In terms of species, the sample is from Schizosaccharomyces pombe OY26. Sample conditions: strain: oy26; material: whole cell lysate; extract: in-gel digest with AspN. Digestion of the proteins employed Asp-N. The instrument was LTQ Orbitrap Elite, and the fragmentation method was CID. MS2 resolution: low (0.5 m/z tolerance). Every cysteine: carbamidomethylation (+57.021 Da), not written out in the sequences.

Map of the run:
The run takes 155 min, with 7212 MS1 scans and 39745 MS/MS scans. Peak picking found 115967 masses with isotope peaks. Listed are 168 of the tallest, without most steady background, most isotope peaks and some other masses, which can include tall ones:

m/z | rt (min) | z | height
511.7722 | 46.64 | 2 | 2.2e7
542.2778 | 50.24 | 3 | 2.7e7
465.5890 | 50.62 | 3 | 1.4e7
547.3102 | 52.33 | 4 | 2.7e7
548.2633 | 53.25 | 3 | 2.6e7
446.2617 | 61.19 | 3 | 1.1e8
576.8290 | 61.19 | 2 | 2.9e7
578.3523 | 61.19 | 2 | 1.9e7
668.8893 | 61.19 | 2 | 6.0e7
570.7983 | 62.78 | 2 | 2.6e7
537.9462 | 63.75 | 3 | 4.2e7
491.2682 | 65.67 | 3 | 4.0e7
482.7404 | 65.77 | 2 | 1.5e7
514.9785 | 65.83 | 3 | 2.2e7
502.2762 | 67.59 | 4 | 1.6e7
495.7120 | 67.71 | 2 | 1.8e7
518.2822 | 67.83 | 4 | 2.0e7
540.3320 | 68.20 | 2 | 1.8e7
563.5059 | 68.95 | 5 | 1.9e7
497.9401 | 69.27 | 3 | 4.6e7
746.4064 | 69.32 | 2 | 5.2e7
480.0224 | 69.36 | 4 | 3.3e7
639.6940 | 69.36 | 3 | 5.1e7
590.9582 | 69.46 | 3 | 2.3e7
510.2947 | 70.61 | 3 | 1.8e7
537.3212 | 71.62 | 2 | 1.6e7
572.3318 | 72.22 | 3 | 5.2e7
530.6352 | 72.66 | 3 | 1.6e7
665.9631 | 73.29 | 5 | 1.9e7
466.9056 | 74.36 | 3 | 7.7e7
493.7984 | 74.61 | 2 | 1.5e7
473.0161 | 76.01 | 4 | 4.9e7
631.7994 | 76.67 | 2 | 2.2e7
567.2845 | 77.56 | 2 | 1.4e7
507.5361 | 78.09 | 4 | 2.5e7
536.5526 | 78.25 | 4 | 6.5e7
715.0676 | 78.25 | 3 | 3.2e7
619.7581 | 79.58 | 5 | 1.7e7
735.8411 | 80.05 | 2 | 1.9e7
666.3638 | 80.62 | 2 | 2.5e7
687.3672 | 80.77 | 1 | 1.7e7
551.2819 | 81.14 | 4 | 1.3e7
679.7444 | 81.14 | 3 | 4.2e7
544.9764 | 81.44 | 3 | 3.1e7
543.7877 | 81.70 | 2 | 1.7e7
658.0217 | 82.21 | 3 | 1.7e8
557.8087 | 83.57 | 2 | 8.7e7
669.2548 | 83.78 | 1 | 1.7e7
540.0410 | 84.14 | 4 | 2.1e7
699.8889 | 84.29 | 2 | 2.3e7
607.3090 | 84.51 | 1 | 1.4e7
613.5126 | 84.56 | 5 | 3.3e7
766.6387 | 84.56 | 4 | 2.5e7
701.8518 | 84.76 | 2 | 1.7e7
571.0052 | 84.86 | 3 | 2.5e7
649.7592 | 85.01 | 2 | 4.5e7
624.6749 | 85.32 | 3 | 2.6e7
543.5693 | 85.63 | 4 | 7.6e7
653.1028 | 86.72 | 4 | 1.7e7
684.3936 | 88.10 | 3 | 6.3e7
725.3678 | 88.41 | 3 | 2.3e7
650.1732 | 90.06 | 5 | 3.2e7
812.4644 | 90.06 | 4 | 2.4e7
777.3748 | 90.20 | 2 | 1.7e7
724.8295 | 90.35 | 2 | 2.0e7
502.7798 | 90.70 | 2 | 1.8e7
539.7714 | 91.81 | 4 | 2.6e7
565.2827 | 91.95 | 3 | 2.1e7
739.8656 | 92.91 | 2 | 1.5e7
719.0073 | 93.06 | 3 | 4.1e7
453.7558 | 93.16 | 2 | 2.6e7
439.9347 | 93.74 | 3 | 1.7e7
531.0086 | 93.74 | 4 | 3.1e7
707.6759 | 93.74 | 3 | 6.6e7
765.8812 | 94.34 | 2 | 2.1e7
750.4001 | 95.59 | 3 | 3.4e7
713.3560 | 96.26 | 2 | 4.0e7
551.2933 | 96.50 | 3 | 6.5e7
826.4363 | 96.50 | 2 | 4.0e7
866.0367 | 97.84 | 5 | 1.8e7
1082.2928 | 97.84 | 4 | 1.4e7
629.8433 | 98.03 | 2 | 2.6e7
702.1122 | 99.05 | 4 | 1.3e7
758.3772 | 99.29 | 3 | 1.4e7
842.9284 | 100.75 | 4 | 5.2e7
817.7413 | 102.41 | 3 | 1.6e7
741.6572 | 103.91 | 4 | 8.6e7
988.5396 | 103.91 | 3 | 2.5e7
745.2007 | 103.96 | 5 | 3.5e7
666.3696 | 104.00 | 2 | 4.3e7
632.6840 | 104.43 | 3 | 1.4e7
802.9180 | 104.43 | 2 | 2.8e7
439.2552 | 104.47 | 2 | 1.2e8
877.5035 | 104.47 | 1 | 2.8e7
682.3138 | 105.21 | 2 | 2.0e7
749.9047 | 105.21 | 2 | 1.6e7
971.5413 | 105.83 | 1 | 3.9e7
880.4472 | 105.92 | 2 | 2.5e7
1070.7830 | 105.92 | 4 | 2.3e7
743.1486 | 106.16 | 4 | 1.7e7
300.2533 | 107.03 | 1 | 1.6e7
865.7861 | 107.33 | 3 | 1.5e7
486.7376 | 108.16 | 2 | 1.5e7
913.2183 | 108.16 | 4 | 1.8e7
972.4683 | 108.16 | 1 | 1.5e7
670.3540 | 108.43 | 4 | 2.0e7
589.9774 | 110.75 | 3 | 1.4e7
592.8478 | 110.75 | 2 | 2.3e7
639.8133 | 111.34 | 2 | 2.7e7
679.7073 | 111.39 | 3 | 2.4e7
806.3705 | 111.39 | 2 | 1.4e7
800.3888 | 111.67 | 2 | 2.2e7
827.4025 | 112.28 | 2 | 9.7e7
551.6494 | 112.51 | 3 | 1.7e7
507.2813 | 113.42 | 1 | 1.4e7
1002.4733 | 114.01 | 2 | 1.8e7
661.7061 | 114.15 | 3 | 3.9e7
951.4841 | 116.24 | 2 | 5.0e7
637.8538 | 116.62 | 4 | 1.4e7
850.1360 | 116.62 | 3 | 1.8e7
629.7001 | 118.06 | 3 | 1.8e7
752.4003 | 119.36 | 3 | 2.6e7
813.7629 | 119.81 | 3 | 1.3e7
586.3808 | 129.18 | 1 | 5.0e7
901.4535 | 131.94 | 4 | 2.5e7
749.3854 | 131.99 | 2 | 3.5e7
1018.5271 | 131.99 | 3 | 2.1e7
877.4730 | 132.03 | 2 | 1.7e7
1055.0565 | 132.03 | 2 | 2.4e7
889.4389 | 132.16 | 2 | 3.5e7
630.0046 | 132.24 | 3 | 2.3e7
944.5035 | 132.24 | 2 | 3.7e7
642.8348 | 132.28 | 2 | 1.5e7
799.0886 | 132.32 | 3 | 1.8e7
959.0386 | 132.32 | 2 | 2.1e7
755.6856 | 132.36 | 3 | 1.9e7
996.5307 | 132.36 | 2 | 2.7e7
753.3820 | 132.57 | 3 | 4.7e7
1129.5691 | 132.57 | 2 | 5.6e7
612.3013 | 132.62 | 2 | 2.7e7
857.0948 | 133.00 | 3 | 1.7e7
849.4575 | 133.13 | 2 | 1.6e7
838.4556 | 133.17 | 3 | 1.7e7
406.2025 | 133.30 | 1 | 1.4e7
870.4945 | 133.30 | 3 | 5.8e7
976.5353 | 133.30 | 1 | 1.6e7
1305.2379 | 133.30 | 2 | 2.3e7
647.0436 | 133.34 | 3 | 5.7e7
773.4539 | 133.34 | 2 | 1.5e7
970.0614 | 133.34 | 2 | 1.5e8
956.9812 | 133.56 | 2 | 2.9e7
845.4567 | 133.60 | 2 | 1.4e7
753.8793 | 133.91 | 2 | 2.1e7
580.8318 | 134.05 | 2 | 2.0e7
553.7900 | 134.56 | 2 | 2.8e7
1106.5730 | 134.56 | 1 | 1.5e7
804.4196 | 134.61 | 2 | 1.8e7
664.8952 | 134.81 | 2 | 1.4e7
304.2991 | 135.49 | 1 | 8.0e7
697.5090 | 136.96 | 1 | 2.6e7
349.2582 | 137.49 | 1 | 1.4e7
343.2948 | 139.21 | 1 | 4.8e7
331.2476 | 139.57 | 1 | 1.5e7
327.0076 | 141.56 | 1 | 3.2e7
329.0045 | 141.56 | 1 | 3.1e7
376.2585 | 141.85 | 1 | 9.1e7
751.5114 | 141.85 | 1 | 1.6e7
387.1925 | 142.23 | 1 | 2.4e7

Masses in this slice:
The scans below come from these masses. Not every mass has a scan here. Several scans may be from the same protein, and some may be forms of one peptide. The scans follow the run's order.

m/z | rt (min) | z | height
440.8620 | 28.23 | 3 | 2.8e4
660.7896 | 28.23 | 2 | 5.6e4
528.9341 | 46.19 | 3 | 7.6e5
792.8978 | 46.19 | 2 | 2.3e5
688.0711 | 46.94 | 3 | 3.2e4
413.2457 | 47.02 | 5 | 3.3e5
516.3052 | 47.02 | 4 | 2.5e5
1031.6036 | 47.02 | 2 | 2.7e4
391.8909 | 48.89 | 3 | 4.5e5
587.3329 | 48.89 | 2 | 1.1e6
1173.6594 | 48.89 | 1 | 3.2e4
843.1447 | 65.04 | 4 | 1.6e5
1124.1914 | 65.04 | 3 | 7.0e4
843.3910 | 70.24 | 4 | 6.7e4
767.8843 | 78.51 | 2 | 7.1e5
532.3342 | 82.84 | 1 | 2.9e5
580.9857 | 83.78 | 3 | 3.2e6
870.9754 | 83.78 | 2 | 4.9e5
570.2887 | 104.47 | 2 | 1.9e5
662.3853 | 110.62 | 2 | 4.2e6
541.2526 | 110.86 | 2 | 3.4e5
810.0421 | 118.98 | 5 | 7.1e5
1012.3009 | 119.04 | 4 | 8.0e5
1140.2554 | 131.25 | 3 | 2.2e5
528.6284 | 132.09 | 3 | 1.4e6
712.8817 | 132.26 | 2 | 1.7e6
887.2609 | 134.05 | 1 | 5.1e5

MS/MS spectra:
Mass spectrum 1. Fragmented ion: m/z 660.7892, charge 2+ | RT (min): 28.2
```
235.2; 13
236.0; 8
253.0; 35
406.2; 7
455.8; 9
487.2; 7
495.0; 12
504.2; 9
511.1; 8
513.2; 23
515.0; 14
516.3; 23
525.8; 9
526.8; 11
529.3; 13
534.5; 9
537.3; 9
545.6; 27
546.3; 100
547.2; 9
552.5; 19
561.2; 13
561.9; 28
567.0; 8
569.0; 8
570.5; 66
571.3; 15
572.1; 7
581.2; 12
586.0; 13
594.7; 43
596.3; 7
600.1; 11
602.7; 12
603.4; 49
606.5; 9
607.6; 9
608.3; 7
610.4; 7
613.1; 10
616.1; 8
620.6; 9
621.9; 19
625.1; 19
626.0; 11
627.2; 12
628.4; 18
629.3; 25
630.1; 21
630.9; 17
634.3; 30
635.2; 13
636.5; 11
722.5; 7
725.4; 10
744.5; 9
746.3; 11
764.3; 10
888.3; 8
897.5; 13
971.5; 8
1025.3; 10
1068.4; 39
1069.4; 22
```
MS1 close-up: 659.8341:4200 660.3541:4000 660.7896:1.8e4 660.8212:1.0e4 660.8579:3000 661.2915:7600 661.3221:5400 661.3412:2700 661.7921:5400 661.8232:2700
Identified fragments: {"y4": 495.0, "y5 +T": 596.3, "y8 +HTH": 971.5, "y9 +P": 1068.4, "y10++ +H": 603.4, "b2 +DH": 253.0, "b4 +PH": 487.2, "b6 +TH": 725.4, "b8 +TA": 897.5, "b9 +Q": 1025.3, "b10++ +N": 570.5, "y3-H2O": 406.2, "b2-H2O": 235.2, "y9 isotope": 1069.4}
Best match: DHPHTHTAQNY (very strong, 99%)
From: Zinc homeostasis factor 1 (zhf1, O13918)

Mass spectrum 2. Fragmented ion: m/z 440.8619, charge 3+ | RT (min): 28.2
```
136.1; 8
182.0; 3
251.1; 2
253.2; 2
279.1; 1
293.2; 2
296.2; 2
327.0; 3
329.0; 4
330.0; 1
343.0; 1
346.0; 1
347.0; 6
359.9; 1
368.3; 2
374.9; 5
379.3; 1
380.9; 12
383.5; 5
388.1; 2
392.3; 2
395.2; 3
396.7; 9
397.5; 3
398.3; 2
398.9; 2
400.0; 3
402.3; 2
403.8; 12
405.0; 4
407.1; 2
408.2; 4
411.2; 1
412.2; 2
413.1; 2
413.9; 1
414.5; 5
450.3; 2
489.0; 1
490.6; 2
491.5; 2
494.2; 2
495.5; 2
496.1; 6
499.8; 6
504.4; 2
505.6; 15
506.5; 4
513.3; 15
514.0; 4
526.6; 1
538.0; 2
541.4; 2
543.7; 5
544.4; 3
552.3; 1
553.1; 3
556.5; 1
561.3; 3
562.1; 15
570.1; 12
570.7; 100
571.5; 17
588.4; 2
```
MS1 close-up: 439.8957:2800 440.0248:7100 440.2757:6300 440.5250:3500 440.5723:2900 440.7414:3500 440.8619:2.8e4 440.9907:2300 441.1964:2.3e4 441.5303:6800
Identified fragments: {"y1 +Y": 182.0, "b2 +DH": 253.2, "b5 +PHT": 588.4, "b9++": 513.3, "b10++ +N": 570.7, "b10+++": 380.9, "y10-H2O+++": 396.7, "imm(Y)": 136.1}
Best match: DHPHTHTAQNY (very strong, 98%)
From: Zinc homeostasis factor 1 (zhf1, O13918)

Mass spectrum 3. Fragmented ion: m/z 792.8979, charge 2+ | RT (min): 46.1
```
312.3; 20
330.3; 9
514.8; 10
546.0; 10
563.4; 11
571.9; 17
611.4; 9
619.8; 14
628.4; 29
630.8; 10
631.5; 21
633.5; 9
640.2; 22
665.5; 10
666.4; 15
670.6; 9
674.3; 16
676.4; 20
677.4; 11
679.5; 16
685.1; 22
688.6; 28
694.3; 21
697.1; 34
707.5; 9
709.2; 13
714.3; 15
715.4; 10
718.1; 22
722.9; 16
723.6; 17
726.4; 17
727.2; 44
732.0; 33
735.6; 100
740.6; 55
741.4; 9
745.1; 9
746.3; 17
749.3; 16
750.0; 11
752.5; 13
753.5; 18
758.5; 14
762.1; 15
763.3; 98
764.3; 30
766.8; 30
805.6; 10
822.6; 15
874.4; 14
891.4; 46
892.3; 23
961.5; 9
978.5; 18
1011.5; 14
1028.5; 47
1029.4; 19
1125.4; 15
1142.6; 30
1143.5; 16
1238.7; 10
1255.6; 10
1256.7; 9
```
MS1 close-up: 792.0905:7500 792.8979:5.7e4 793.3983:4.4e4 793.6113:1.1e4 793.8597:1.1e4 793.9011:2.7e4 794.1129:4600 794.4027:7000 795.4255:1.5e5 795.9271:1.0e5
Identified fragments: {"y6": 763.3, "y7 +K": 891.4, "y8 +H": 1028.5, "y8++": 514.8, "y9 +N": 1142.6, "y9++": 571.9, "y10 +L": 1255.6, "y10++": 628.4, "y11++ +I": 685.1, "y12++ +T": 735.6, "b3 +DTI": 330.3, "b6 +LNH": 694.3, "b8 +KR": 978.5, "b11++ +WNN": 697.1, "b12++ +S": 740.6, "y6-NH3": 746.3, "y7-NH3": 874.4, "y8-NH3": 1011.5, "b6-H2O": 676.4, "b8-NH3": 961.5, "a6": 666.4, "b6-H2O isotope": 677.4, "y6 isotope": 764.3, "y7 isotope": 892.3, "y8 isotope": 1029.4, "y9 isotope": 1143.5, "y10 isotope": 1256.7}
Best match: DTILNHKRWNNSS (very strong, 99%)
From: ATP synthase subunit alpha, mitochondrial (atp1, P24487)

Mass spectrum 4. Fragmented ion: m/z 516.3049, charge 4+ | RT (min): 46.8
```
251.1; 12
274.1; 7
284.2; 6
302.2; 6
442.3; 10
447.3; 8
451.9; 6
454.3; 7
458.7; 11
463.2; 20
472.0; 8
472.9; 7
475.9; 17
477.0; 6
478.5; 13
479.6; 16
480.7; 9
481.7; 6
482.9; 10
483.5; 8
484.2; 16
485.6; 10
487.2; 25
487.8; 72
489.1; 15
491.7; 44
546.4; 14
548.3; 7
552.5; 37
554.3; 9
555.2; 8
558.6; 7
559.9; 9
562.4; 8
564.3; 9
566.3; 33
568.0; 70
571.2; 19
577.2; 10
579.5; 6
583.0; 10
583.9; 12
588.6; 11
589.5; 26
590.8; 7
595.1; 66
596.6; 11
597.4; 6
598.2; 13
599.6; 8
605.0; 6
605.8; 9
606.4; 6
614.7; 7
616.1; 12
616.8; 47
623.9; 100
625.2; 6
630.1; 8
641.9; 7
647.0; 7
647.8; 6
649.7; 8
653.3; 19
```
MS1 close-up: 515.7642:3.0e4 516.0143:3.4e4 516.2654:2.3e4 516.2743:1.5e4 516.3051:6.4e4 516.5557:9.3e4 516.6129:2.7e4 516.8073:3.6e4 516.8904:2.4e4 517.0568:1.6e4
Identified fragments: {"b4": 484.2, "b8++": 478.5}
Best match: DRLVREGEVVKRTRHIV (strong, 90%)
From: ATP synthase subunit alpha, mitochondrial (atp1, P24487)

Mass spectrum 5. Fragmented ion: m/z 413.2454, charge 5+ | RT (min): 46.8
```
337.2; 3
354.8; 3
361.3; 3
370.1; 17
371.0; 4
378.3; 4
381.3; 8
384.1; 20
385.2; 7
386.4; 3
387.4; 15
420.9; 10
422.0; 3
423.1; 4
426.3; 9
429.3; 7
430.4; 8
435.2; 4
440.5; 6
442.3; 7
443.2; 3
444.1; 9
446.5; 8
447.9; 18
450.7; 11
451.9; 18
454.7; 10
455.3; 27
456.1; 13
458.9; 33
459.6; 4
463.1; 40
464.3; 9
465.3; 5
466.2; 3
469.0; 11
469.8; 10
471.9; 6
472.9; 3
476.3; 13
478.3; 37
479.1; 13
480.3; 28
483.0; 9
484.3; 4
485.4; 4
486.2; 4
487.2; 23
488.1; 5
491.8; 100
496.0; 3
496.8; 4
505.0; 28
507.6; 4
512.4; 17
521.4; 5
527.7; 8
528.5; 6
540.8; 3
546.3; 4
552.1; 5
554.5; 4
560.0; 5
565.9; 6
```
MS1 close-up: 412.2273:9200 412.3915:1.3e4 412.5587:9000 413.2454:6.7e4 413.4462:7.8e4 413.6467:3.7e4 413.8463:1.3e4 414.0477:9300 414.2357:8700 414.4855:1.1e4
Identified fragments: {"y8++": 505.0, "b4": 484.3, "b8++": 478.3}
Best match: DRLVREGEVVKRTRHIV (strong, 90%)
From: ATP synthase subunit alpha, mitochondrial (atp1, P24487)

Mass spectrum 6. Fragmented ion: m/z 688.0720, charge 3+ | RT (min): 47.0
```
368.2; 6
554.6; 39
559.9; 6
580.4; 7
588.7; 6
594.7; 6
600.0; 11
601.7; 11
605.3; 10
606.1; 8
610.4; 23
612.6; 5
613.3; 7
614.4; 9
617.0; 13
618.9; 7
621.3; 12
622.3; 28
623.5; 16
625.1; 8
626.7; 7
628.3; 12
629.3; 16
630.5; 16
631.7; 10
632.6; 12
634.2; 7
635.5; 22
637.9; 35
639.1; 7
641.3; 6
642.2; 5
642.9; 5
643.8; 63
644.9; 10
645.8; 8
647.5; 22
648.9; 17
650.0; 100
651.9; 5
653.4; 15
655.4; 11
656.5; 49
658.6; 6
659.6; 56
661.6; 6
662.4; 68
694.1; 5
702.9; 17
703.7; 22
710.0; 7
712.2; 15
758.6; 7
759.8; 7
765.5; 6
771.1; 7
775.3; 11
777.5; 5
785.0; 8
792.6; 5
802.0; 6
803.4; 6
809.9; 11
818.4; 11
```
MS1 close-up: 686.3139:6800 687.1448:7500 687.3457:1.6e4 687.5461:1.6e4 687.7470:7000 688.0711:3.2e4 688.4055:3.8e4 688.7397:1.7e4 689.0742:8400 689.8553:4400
Identified fragments: {"y9++": 554.6, "y10++ +E": 618.9, "y11++ +G": 647.5, "y12++ +E": 712.2, "y16+++": 650.0, "b5-H2O": 622.3}
Best match: DRLVREGEVVKRTRHIV (strong, 90%)
From: ATP synthase subunit alpha, mitochondrial (atp1, P24487)

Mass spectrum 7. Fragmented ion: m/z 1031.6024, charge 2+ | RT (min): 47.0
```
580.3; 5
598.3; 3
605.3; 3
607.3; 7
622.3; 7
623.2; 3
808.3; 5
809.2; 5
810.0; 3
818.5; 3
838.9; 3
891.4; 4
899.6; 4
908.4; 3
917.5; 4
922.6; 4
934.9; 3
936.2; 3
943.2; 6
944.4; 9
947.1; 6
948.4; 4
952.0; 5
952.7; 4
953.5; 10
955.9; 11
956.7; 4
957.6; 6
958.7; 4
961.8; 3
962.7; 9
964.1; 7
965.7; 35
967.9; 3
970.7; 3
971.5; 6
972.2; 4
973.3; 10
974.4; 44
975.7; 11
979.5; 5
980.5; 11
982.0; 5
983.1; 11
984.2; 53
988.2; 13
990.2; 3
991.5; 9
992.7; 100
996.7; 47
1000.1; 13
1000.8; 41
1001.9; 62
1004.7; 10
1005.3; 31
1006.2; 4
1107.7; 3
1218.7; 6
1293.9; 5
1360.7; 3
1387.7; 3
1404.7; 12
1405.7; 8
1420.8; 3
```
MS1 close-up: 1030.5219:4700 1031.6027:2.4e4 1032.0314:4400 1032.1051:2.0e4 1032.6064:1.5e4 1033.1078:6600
Identified fragments: {"y9": 1107.7, "y11 +GE": 1293.9, "y16++": 974.4, "b16++": 973.3, "y5-H2O": 607.3, "y10-H2O": 1218.7, "y12-H2O": 1404.7, "b5-H2O": 622.3, "b12-NH3": 1420.8, "y12-H2O isotope": 1405.7}
Best match: DRLVREGEVVKRTRHIV (strong, 90%)
From: ATP synthase subunit alpha, mitochondrial (atp1, P24487)

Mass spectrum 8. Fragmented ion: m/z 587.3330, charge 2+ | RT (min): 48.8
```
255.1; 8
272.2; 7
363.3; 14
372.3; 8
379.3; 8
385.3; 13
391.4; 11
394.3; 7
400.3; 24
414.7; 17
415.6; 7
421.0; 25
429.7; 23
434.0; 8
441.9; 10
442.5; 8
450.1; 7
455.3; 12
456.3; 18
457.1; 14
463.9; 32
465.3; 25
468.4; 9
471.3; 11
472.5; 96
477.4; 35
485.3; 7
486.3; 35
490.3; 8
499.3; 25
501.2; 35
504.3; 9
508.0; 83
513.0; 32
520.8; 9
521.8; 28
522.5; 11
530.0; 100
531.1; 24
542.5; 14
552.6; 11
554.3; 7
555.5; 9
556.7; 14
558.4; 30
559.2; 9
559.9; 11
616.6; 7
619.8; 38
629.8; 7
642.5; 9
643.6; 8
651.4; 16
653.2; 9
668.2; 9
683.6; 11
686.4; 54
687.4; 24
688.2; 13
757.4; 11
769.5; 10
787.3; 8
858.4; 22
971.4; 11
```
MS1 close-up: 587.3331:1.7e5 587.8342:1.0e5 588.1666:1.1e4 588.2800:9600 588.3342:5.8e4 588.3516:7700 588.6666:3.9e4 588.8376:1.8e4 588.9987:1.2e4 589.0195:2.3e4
Identified fragments: {"y6": 616.6, "y10++": 530.0, "b2 +DR": 272.2, "b3 +Q": 400.3, "b4 +T": 501.2, "b5 +G": 558.4, "b6 +K": 686.4, "b7 +T": 787.3, "b7++": 394.3, "b8 +A": 858.4, "b9 +I": 971.4, "b9++": 486.3, "y8-NH3": 757.4, "b2-NH3": 255.1, "b7-H2O": 769.5, "a3": 372.3, "b5 isotope": 559.2, "b6 isotope": 687.4}
Best match: DRQTGKTAIAL (very strong, 99%)
From: ATP synthase subunit alpha, mitochondrial (atp1, P24487)

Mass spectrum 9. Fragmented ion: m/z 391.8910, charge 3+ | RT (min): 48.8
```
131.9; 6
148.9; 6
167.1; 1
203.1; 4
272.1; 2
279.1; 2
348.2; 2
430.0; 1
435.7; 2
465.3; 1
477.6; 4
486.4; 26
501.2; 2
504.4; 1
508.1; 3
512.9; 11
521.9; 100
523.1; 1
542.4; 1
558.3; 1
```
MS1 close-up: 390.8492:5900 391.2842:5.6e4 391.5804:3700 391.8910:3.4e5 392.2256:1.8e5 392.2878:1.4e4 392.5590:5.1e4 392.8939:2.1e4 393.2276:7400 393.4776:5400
Identified fragments: {"y1 +L": 131.9, "y2 +A": 203.1, "b4": 501.2, "b9++": 486.4, "b10++ +A": 521.9, "b10-H2O++": 512.9}
Best match: DRQTGKTAIAL (very strong, 99%)
From: ATP synthase subunit alpha, mitochondrial (atp1, P24487)

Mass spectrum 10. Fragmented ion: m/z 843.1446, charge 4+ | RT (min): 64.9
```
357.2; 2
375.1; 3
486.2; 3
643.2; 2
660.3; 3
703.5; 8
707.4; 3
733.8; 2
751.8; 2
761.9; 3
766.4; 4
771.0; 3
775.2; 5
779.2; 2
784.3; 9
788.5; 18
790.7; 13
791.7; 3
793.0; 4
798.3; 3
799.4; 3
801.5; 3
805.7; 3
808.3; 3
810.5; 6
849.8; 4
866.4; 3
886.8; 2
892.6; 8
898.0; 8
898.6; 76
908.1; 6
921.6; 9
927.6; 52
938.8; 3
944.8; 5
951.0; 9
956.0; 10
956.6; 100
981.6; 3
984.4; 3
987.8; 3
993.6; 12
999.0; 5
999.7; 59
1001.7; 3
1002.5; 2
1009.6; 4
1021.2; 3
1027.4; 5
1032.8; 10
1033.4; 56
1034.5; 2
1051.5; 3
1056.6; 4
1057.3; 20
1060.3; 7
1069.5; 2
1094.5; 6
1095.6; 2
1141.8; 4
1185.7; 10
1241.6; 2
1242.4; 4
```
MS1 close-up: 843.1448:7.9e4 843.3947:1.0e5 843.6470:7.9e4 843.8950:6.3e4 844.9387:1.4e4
Identified fragments: {"y7": 784.3, "y10 +PVN": 1094.5, "y20++": 1009.6, "y23+++ +SYT": 790.7, "y24++ +L": 1241.6, "y27+++ +SPL": 927.6, "b4": 375.1, "b8": 775.2, "b4-H2O": 357.2, "b5-H2O": 486.2, "y10 isotope": 1095.6}
Best match: DSATESSPLLSYTGNHNGAGTSKPVNNHGSIEQ (very strong, 99%)
From: Zinc homeostasis factor 1 (zhf1, O13918)

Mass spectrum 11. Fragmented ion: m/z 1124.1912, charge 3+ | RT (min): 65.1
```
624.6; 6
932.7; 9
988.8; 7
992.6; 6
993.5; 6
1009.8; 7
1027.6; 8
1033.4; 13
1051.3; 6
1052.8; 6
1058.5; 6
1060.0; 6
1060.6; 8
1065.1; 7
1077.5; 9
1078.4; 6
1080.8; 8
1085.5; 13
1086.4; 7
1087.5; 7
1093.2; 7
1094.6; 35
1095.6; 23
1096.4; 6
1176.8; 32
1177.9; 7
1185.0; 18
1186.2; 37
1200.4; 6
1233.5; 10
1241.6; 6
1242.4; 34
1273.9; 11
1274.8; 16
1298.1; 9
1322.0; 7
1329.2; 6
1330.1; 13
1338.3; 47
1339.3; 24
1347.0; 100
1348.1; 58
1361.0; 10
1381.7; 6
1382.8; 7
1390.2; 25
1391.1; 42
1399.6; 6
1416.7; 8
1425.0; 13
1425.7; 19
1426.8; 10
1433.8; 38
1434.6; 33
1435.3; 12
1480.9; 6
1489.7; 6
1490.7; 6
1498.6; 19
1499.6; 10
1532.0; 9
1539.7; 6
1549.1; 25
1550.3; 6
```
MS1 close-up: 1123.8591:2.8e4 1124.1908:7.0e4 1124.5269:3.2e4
Identified fragments: {"y10": 1094.6, "y20++": 1009.8, "y21++ +T": 1060.0, "y23++ +SY": 1185.0, "y24++ +L": 1241.6, "y25++ +L": 1298.1, "y26++ +P": 1347.0, "y27++ +S": 1390.2, "y28++ +S": 1433.8, "y29++ +E": 1498.6, "y30++ +T": 1549.1, "y10-NH3": 1077.5, "b12-H2O or y24-NH3++": 1233.5, "y10-NH3 isotope": 1078.4, "y10 isotope": 1095.6}
Best match: DSATESSPLLSYTGNHNGAGTSKPVNNHGSIEQ at M+1 (strong, 90%)
From: Zinc homeostasis factor 1 (zhf1, O13918)

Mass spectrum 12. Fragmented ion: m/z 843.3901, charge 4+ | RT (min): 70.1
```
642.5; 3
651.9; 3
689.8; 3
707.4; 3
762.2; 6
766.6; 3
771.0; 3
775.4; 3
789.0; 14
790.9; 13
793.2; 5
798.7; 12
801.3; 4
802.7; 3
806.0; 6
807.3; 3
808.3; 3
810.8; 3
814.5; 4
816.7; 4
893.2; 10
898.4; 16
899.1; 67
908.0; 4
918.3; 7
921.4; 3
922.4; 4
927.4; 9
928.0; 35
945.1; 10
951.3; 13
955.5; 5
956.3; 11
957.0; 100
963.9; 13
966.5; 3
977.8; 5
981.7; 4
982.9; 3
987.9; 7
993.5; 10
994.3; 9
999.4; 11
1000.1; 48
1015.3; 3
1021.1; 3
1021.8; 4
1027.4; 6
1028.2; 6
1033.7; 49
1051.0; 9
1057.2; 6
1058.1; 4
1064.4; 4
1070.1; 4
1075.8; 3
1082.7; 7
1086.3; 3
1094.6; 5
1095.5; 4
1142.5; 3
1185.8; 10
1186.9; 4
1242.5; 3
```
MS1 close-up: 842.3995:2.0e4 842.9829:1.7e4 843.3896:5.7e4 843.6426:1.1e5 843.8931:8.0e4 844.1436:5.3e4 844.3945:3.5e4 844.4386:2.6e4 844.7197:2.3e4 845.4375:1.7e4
Relative to scan 10, this peptide measures about 0.98 Da heavier. The peaks in common include scan 10's b8, y10 and y23+++.
Identified fragments: {"y8": 898.4, "y10 +PV": 1094.6, "y16++": 798.7, "y23++": 1185.8, "y23+++": 790.9, "b8": 775.4}
Best match: DSATESSPLLSYTGNHN[Deamidated]GAGTSKPVNNHGSIEQ (moderate, 70%); DSATESSPLLSYTGN[Deamidated]HNGAGTSKPVNNHGSIEQ (very weak, 10%); DSATESSPLLSYTGNHNGAGTSKPVNNHGSIEQ[Deamidated] (very weak, 10%)
The site of the modification is ambiguous.
From: Zinc homeostasis factor 1 (zhf1, O13918)

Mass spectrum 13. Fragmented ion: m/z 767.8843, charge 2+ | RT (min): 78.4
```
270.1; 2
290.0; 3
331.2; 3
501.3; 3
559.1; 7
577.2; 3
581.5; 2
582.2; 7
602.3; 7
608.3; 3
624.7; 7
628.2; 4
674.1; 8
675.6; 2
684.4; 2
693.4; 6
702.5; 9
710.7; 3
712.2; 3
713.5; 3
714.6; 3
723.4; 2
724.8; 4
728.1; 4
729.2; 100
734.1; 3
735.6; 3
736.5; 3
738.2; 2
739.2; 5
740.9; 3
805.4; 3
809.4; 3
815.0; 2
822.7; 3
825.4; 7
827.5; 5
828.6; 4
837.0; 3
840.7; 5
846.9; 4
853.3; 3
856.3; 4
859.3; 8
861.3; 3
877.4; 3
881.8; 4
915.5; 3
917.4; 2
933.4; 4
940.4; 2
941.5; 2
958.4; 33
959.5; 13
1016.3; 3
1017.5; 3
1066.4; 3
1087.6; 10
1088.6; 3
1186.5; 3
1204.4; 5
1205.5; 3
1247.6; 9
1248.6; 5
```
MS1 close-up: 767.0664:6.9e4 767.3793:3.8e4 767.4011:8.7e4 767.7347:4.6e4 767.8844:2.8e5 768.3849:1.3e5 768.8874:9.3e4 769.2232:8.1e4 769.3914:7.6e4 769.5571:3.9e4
Identified fragments: {"y3 +KAI": 331.2, "y5 +GL": 501.3, "y6 +T": 602.3, "y9 +PMQ": 958.4, "y10 +E": 1087.6, "y11 +C": 1247.6, "b5": 577.2, "b7 +PM": 805.4, "b8 +Q": 933.4, "b11 +TGL": 1204.4, "b13++ +KA": 702.5, "y7-NH3": 713.5, "b3-H2O": 270.1, "b5-H2O": 559.1, "b9-H2O": 1016.3, "b11-H2O": 1186.5, "y9 isotope": 959.5, "y10 isotope": 1088.6, "b11 isotope": 1205.5, "y11 isotope": 1248.6}
Best match: TSVCEPMQTGLKAI (very strong, 99%)
From: ATP synthase subunit alpha, mitochondrial (atp1, P24487)

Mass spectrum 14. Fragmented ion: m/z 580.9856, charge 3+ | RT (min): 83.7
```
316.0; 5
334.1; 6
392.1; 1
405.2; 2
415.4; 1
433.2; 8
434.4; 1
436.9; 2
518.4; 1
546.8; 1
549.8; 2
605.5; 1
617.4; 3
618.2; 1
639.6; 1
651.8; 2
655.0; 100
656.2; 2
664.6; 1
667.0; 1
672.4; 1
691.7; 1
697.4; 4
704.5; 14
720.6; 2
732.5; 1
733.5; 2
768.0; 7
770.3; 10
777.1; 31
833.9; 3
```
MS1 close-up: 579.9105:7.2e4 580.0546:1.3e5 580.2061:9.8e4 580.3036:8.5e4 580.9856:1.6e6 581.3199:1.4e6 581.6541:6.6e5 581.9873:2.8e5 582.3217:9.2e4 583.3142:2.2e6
Identified fragments: {"y12++": 655.0, "y13++ +V": 704.5, "y14++ +M": 770.3, "b3 +DSM": 334.1, "b4 +V": 433.2, "b13++": 720.6, "b14++ +I": 777.1, "b15++ +I": 833.9, "b3-H2O": 316.0, "b14-H2O++": 768.0, "b4 isotope": 434.4}
Best match: DSMVPIGRGQRELIIG (very strong, 99%)
From: ATP synthase subunit alpha, mitochondrial (atp1, P24487)

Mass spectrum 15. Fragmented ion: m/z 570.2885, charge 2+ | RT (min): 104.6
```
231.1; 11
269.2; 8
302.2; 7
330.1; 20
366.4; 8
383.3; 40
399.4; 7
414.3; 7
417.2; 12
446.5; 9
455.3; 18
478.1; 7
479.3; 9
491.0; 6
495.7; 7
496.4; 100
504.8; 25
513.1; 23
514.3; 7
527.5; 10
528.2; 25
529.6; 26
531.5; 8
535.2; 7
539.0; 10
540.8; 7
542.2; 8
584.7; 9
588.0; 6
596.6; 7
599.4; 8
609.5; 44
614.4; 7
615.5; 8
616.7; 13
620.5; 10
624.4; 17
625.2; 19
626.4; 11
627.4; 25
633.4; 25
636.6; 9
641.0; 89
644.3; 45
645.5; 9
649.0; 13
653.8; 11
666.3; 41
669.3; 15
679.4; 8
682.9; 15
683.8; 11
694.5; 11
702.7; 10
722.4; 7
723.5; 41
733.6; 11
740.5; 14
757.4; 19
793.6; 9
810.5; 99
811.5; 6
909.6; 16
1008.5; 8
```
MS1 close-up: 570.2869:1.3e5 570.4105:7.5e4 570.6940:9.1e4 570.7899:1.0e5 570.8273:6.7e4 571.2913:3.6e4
Identified fragments: {"y2 +HL": 269.2, "y3 +N": 383.3, "y4 +I": 496.4, "y5 +L": 609.5, "y6 +N": 723.5, "y7 +S": 810.5, "y8 +V": 909.6, "y8++": 455.3, "y9++ +D": 513.1, "b2 +DD": 231.1, "b3 +V": 330.1, "b4 +S": 417.2, "b6 +NL": 644.3, "b7 +I": 757.4, "b9 +NH": 1008.5, "y4-NH3": 479.3, "b6-NH3": 627.4, "a3": 302.2, "y7 isotope": 811.5}
Best match: DDVSNLINHL (very strong, 99%)
From: Zinc homeostasis factor 1 (zhf1, O13918)

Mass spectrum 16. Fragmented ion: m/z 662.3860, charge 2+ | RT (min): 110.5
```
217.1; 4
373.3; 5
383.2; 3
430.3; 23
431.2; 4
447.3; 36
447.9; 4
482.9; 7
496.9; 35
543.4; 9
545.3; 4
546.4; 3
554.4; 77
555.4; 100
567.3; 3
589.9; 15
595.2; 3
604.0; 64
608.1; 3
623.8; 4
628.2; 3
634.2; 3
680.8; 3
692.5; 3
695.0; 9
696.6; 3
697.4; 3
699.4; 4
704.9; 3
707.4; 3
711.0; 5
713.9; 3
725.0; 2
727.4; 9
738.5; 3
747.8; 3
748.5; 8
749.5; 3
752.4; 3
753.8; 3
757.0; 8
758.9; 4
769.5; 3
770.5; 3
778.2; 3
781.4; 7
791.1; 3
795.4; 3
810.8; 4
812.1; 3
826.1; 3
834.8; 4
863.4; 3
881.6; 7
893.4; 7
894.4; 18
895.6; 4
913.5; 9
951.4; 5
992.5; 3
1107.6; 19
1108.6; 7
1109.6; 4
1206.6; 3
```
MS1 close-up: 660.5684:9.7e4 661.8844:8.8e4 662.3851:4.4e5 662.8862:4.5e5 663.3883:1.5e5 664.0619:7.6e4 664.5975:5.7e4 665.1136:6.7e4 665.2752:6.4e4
Identified fragments: {"y2 +VV": 217.1, "y3 +R": 373.3, "y4 +G": 430.3, "y5 +L": 543.4, "y7 +AL": 727.4, "y9 +GE": 913.5, "y11++ +PV": 555.4, "b8": 781.4, "b9 +L": 894.4, "b10 +G": 951.4, "b11 +R": 1107.6, "b11++": 554.4, "b12 +V": 1206.6, "b12++": 604.0, "a4": 383.2, "y4 isotope": 431.2, "b11 isotope": 1108.6}
Best match: DVPVGEALLGRVV (very strong, 99%)
From: ATP synthase subunit alpha, mitochondrial (atp1, P24487)

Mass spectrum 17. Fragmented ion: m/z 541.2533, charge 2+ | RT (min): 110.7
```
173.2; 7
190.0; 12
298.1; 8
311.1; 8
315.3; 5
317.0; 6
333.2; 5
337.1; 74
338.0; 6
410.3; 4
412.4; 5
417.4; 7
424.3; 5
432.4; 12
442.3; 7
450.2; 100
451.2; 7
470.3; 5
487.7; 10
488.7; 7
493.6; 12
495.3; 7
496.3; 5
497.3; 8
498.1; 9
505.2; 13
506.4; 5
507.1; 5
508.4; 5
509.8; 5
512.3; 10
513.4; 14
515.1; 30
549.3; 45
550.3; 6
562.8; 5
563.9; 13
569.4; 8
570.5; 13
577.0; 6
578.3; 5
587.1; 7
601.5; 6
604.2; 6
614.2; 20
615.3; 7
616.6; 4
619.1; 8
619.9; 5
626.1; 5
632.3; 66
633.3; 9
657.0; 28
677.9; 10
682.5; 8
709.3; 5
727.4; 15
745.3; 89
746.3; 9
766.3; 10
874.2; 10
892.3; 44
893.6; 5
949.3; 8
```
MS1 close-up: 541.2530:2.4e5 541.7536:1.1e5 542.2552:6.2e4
Identified fragments: {"y2 +GN": 190.0, "y3 +F": 337.1, "y4 +L": 450.2, "y5 +V": 549.3, "y6 +C": 709.3, "y7 +G": 766.3, "b6": 632.3, "b7 +L": 745.3, "b8 +F": 892.3, "b9 +G": 949.3, "b3-H2O": 298.1, "b5-H2O": 515.1, "b6-H2O": 614.2, "b7-H2O": 727.4, "y4 isotope": 451.2, "y5 isotope": 550.3, "b6-H2O isotope": 615.3, "b6 isotope": 633.3, "b7 isotope": 746.3}
Best match: DTVGCVLFGN (very strong, 99%)
From: ATP synthase subunit alpha, mitochondrial (atp1, P24487)

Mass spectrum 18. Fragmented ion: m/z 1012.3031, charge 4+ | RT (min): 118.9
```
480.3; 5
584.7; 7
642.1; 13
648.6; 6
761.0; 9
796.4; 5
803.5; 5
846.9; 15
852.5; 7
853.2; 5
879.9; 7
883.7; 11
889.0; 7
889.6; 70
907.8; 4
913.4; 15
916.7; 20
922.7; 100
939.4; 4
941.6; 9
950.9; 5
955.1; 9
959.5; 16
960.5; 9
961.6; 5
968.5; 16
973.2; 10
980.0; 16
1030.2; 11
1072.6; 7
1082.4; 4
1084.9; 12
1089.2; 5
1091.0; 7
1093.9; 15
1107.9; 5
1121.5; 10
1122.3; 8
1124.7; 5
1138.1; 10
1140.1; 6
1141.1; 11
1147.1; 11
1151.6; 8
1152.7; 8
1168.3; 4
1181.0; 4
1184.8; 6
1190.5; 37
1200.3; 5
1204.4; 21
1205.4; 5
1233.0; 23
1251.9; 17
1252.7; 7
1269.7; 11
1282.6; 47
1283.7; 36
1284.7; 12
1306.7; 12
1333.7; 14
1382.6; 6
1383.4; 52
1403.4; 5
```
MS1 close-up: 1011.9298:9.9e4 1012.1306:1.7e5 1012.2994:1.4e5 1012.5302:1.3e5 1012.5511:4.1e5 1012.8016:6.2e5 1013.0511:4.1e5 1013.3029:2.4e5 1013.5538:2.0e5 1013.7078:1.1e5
Identified fragments: {"y7": 796.4, "y8 +Y": 959.5, "y9 +I": 1072.6, "y11 +PL": 1282.6, "y11++": 642.1, "b8": 941.6, "b11++ +LLK": 648.6, "b13++ +QP": 761.0, "b20++": 1140.1, "b23++ +EEQ": 1333.7, "b23+++": 889.6, "b27+++ or y27-H2O+++": 1030.2, "y8 isotope": 960.5, "y11 isotope": 1283.7}
Best match: DRGLRLTELLKQPQYSPLAVEEQVPLIYCGVKGYL (strong, 90%)
From: ATP synthase subunit alpha, mitochondrial (atp1, P24487)

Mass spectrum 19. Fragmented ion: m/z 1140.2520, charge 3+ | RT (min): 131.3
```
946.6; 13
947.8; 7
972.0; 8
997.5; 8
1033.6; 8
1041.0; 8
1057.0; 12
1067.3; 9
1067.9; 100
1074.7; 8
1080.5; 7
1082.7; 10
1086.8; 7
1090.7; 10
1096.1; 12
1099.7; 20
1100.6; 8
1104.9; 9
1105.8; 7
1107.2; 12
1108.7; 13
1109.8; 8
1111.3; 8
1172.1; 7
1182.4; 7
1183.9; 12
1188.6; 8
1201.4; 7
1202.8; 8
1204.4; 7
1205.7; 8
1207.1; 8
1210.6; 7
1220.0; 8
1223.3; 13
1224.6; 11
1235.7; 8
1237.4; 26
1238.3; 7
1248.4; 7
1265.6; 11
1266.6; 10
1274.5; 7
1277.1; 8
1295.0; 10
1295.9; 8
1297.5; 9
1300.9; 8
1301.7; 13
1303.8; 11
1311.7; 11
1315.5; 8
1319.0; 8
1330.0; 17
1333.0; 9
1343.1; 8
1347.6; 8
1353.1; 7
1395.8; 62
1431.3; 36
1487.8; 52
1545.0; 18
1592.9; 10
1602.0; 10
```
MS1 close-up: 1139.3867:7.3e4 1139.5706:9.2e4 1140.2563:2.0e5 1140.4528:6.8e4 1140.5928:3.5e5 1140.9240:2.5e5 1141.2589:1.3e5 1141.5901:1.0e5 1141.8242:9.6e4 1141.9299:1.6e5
Identified fragments: {"y9": 946.6, "b12": 1183.9, "b13 +Q": 1311.7, "b21++": 1108.7, "b24++ +SGI": 1237.4, "b26++ +KG": 1330.0, "b31+++": 1067.9, "b21-H2O++ or y11-NH3": 1099.7}
Best match: DGIARISGLSNVQAEELVEFSSGIKGMALNLEA (weak, 60%)
From: ATP synthase subunit alpha, mitochondrial (atp1, P24487), if the peptide is right

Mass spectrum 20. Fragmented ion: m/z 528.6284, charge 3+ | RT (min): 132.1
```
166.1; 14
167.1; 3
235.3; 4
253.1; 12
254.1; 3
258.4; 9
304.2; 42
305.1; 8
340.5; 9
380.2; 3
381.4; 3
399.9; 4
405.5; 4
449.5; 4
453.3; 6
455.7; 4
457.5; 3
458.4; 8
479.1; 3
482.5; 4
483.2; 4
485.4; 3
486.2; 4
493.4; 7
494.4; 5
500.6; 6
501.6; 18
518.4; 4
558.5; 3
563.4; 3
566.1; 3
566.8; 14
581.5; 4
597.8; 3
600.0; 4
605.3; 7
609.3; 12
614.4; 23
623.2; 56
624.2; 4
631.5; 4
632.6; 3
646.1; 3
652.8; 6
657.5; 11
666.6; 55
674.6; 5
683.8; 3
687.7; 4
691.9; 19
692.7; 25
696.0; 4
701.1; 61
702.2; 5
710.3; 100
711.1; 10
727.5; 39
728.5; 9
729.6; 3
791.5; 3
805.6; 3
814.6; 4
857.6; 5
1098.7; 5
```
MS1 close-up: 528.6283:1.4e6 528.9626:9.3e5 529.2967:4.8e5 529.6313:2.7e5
Identified fragments: {"y1 +F": 166.1, "y2 +S": 253.1, "y4 +LS": 453.3, "y7 +KEF": 857.6, "b5++": 258.4, "b6 +V": 614.4, "b7 +I": 727.5, "b10++ +KEF": 566.8, "b11++ +L": 623.2, "b12++ +S": 666.6, "b13++ +S": 710.3, "b12-H2O++": 657.5, "b13-H2O++": 701.1, "b7 isotope": 728.5}
Best match: DSLKAVIKEFLSSF (very strong, 99%)
From: ATP synthase subunit alpha, mitochondrial (atp1, P24487)

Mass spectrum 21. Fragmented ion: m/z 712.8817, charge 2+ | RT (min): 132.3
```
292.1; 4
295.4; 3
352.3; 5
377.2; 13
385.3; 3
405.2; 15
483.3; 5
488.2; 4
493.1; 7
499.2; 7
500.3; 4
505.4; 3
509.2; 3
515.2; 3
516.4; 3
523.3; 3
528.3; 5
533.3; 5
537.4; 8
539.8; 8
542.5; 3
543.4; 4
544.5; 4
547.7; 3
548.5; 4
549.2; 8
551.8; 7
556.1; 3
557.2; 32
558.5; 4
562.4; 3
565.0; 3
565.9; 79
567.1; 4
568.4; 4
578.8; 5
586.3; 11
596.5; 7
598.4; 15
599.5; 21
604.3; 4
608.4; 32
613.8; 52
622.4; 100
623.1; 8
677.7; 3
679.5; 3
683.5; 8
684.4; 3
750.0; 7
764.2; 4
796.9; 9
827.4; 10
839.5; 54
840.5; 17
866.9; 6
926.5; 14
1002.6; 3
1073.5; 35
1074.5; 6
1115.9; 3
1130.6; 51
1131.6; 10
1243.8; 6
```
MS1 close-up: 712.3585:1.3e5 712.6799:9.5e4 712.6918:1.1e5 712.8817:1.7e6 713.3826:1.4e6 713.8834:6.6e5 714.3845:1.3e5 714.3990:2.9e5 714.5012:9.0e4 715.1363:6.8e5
Identified fragments: {"y3 +GIY": 352.3, "y5 +SF": 586.3, "y7 +LQ": 827.4, "b3 +DIR": 385.3, "b5 +NV": 598.4, "b7 +LQ": 839.5, "b9 +SF": 1073.5, "b10 +G": 1130.6, "b10++": 565.9, "b11 +I": 1243.8, "b11++": 622.4, "y8 or b8": 926.5, "b7 isotope": 840.5, "b9 isotope": 1074.5, "b10 isotope": 1131.6}
Best match: DIRNVLQSFGIY (very strong, 98%)
From: Zinc homeostasis factor 1 (zhf1, O13918)

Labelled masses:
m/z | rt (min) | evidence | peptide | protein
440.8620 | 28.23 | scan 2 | DHPHTHTAQNY | zhf1
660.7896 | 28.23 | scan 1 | DHPHTHTAQNY | zhf1
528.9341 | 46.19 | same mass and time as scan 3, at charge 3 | DTILNHKRWNNSS | atp1
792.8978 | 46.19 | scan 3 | DTILNHKRWNNSS | atp1
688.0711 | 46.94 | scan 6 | DRLVREGEVVKRTRHIV | atp1
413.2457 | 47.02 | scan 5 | DRLVREGEVVKRTRHIV | atp1
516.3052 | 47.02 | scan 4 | DRLVREGEVVKRTRHIV | atp1
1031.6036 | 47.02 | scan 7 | DRLVREGEVVKRTRHIV | atp1
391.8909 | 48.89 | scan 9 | DRQTGKTAIAL | atp1
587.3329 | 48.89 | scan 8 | DRQTGKTAIAL | atp1
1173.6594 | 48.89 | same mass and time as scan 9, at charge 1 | DRQTGKTAIAL | atp1
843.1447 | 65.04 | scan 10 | DSATESSPLLSYTGNHNGAGTSKPVNNHGSIEQ | zhf1
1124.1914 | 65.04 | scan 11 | DSATESSPLLSYTGNHNGAGTSKPVNNHGSIEQ at M+1 | zhf1
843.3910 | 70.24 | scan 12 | DSATESSPLLSYTGNHN[Deamidated]GAGTSKPVNNHGSIEQ (site uncertain) | zhf1
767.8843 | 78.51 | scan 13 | TSVCEPMQTGLKAI | atp1
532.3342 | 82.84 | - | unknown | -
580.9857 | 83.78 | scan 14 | DSMVPIGRGQRELIIG | atp1
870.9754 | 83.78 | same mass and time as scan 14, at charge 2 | DSMVPIGRGQRELIIG | atp1
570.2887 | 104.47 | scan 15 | DDVSNLINHL | zhf1
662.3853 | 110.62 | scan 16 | DVPVGEALLGRVV | atp1
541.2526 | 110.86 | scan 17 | DTVGCVLFGN | atp1
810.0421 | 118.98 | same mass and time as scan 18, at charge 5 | DRGLRLTELLKQPQYSPLAVEEQVPLIYCGVKGYL | atp1
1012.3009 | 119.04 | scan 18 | DRGLRLTELLKQPQYSPLAVEEQVPLIYCGVKGYL | atp1
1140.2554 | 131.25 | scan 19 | DGIARISGLSNVQAEELVEFSSGIKGMALNLEA (uncertain) | atp1, if the peptide is right
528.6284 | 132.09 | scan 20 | DSLKAVIKEFLSSF | atp1
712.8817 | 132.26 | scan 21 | DIRNVLQSFGIY | zhf1
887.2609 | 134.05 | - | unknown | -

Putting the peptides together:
- Scans 1, 2, 10, 11, 12, 15 and 21: 4 peptides of Zinc homeostasis factor 1 (zhf1, O13918). These scans cover residues 139-149, 185-217, 303-312 and 355-366 of its 387 residues.
- Scans 3, 4, 5, 6, 7, 8, 9, 13, 14, 16, 17, 18 and 20: 9 peptides of ATP synthase subunit alpha, mitochondrial (atp1, P24487). These scans cover residues 97-136, 168-221, 447-481 and 523-536 of its 536 residues. Scan 19 may belong here too.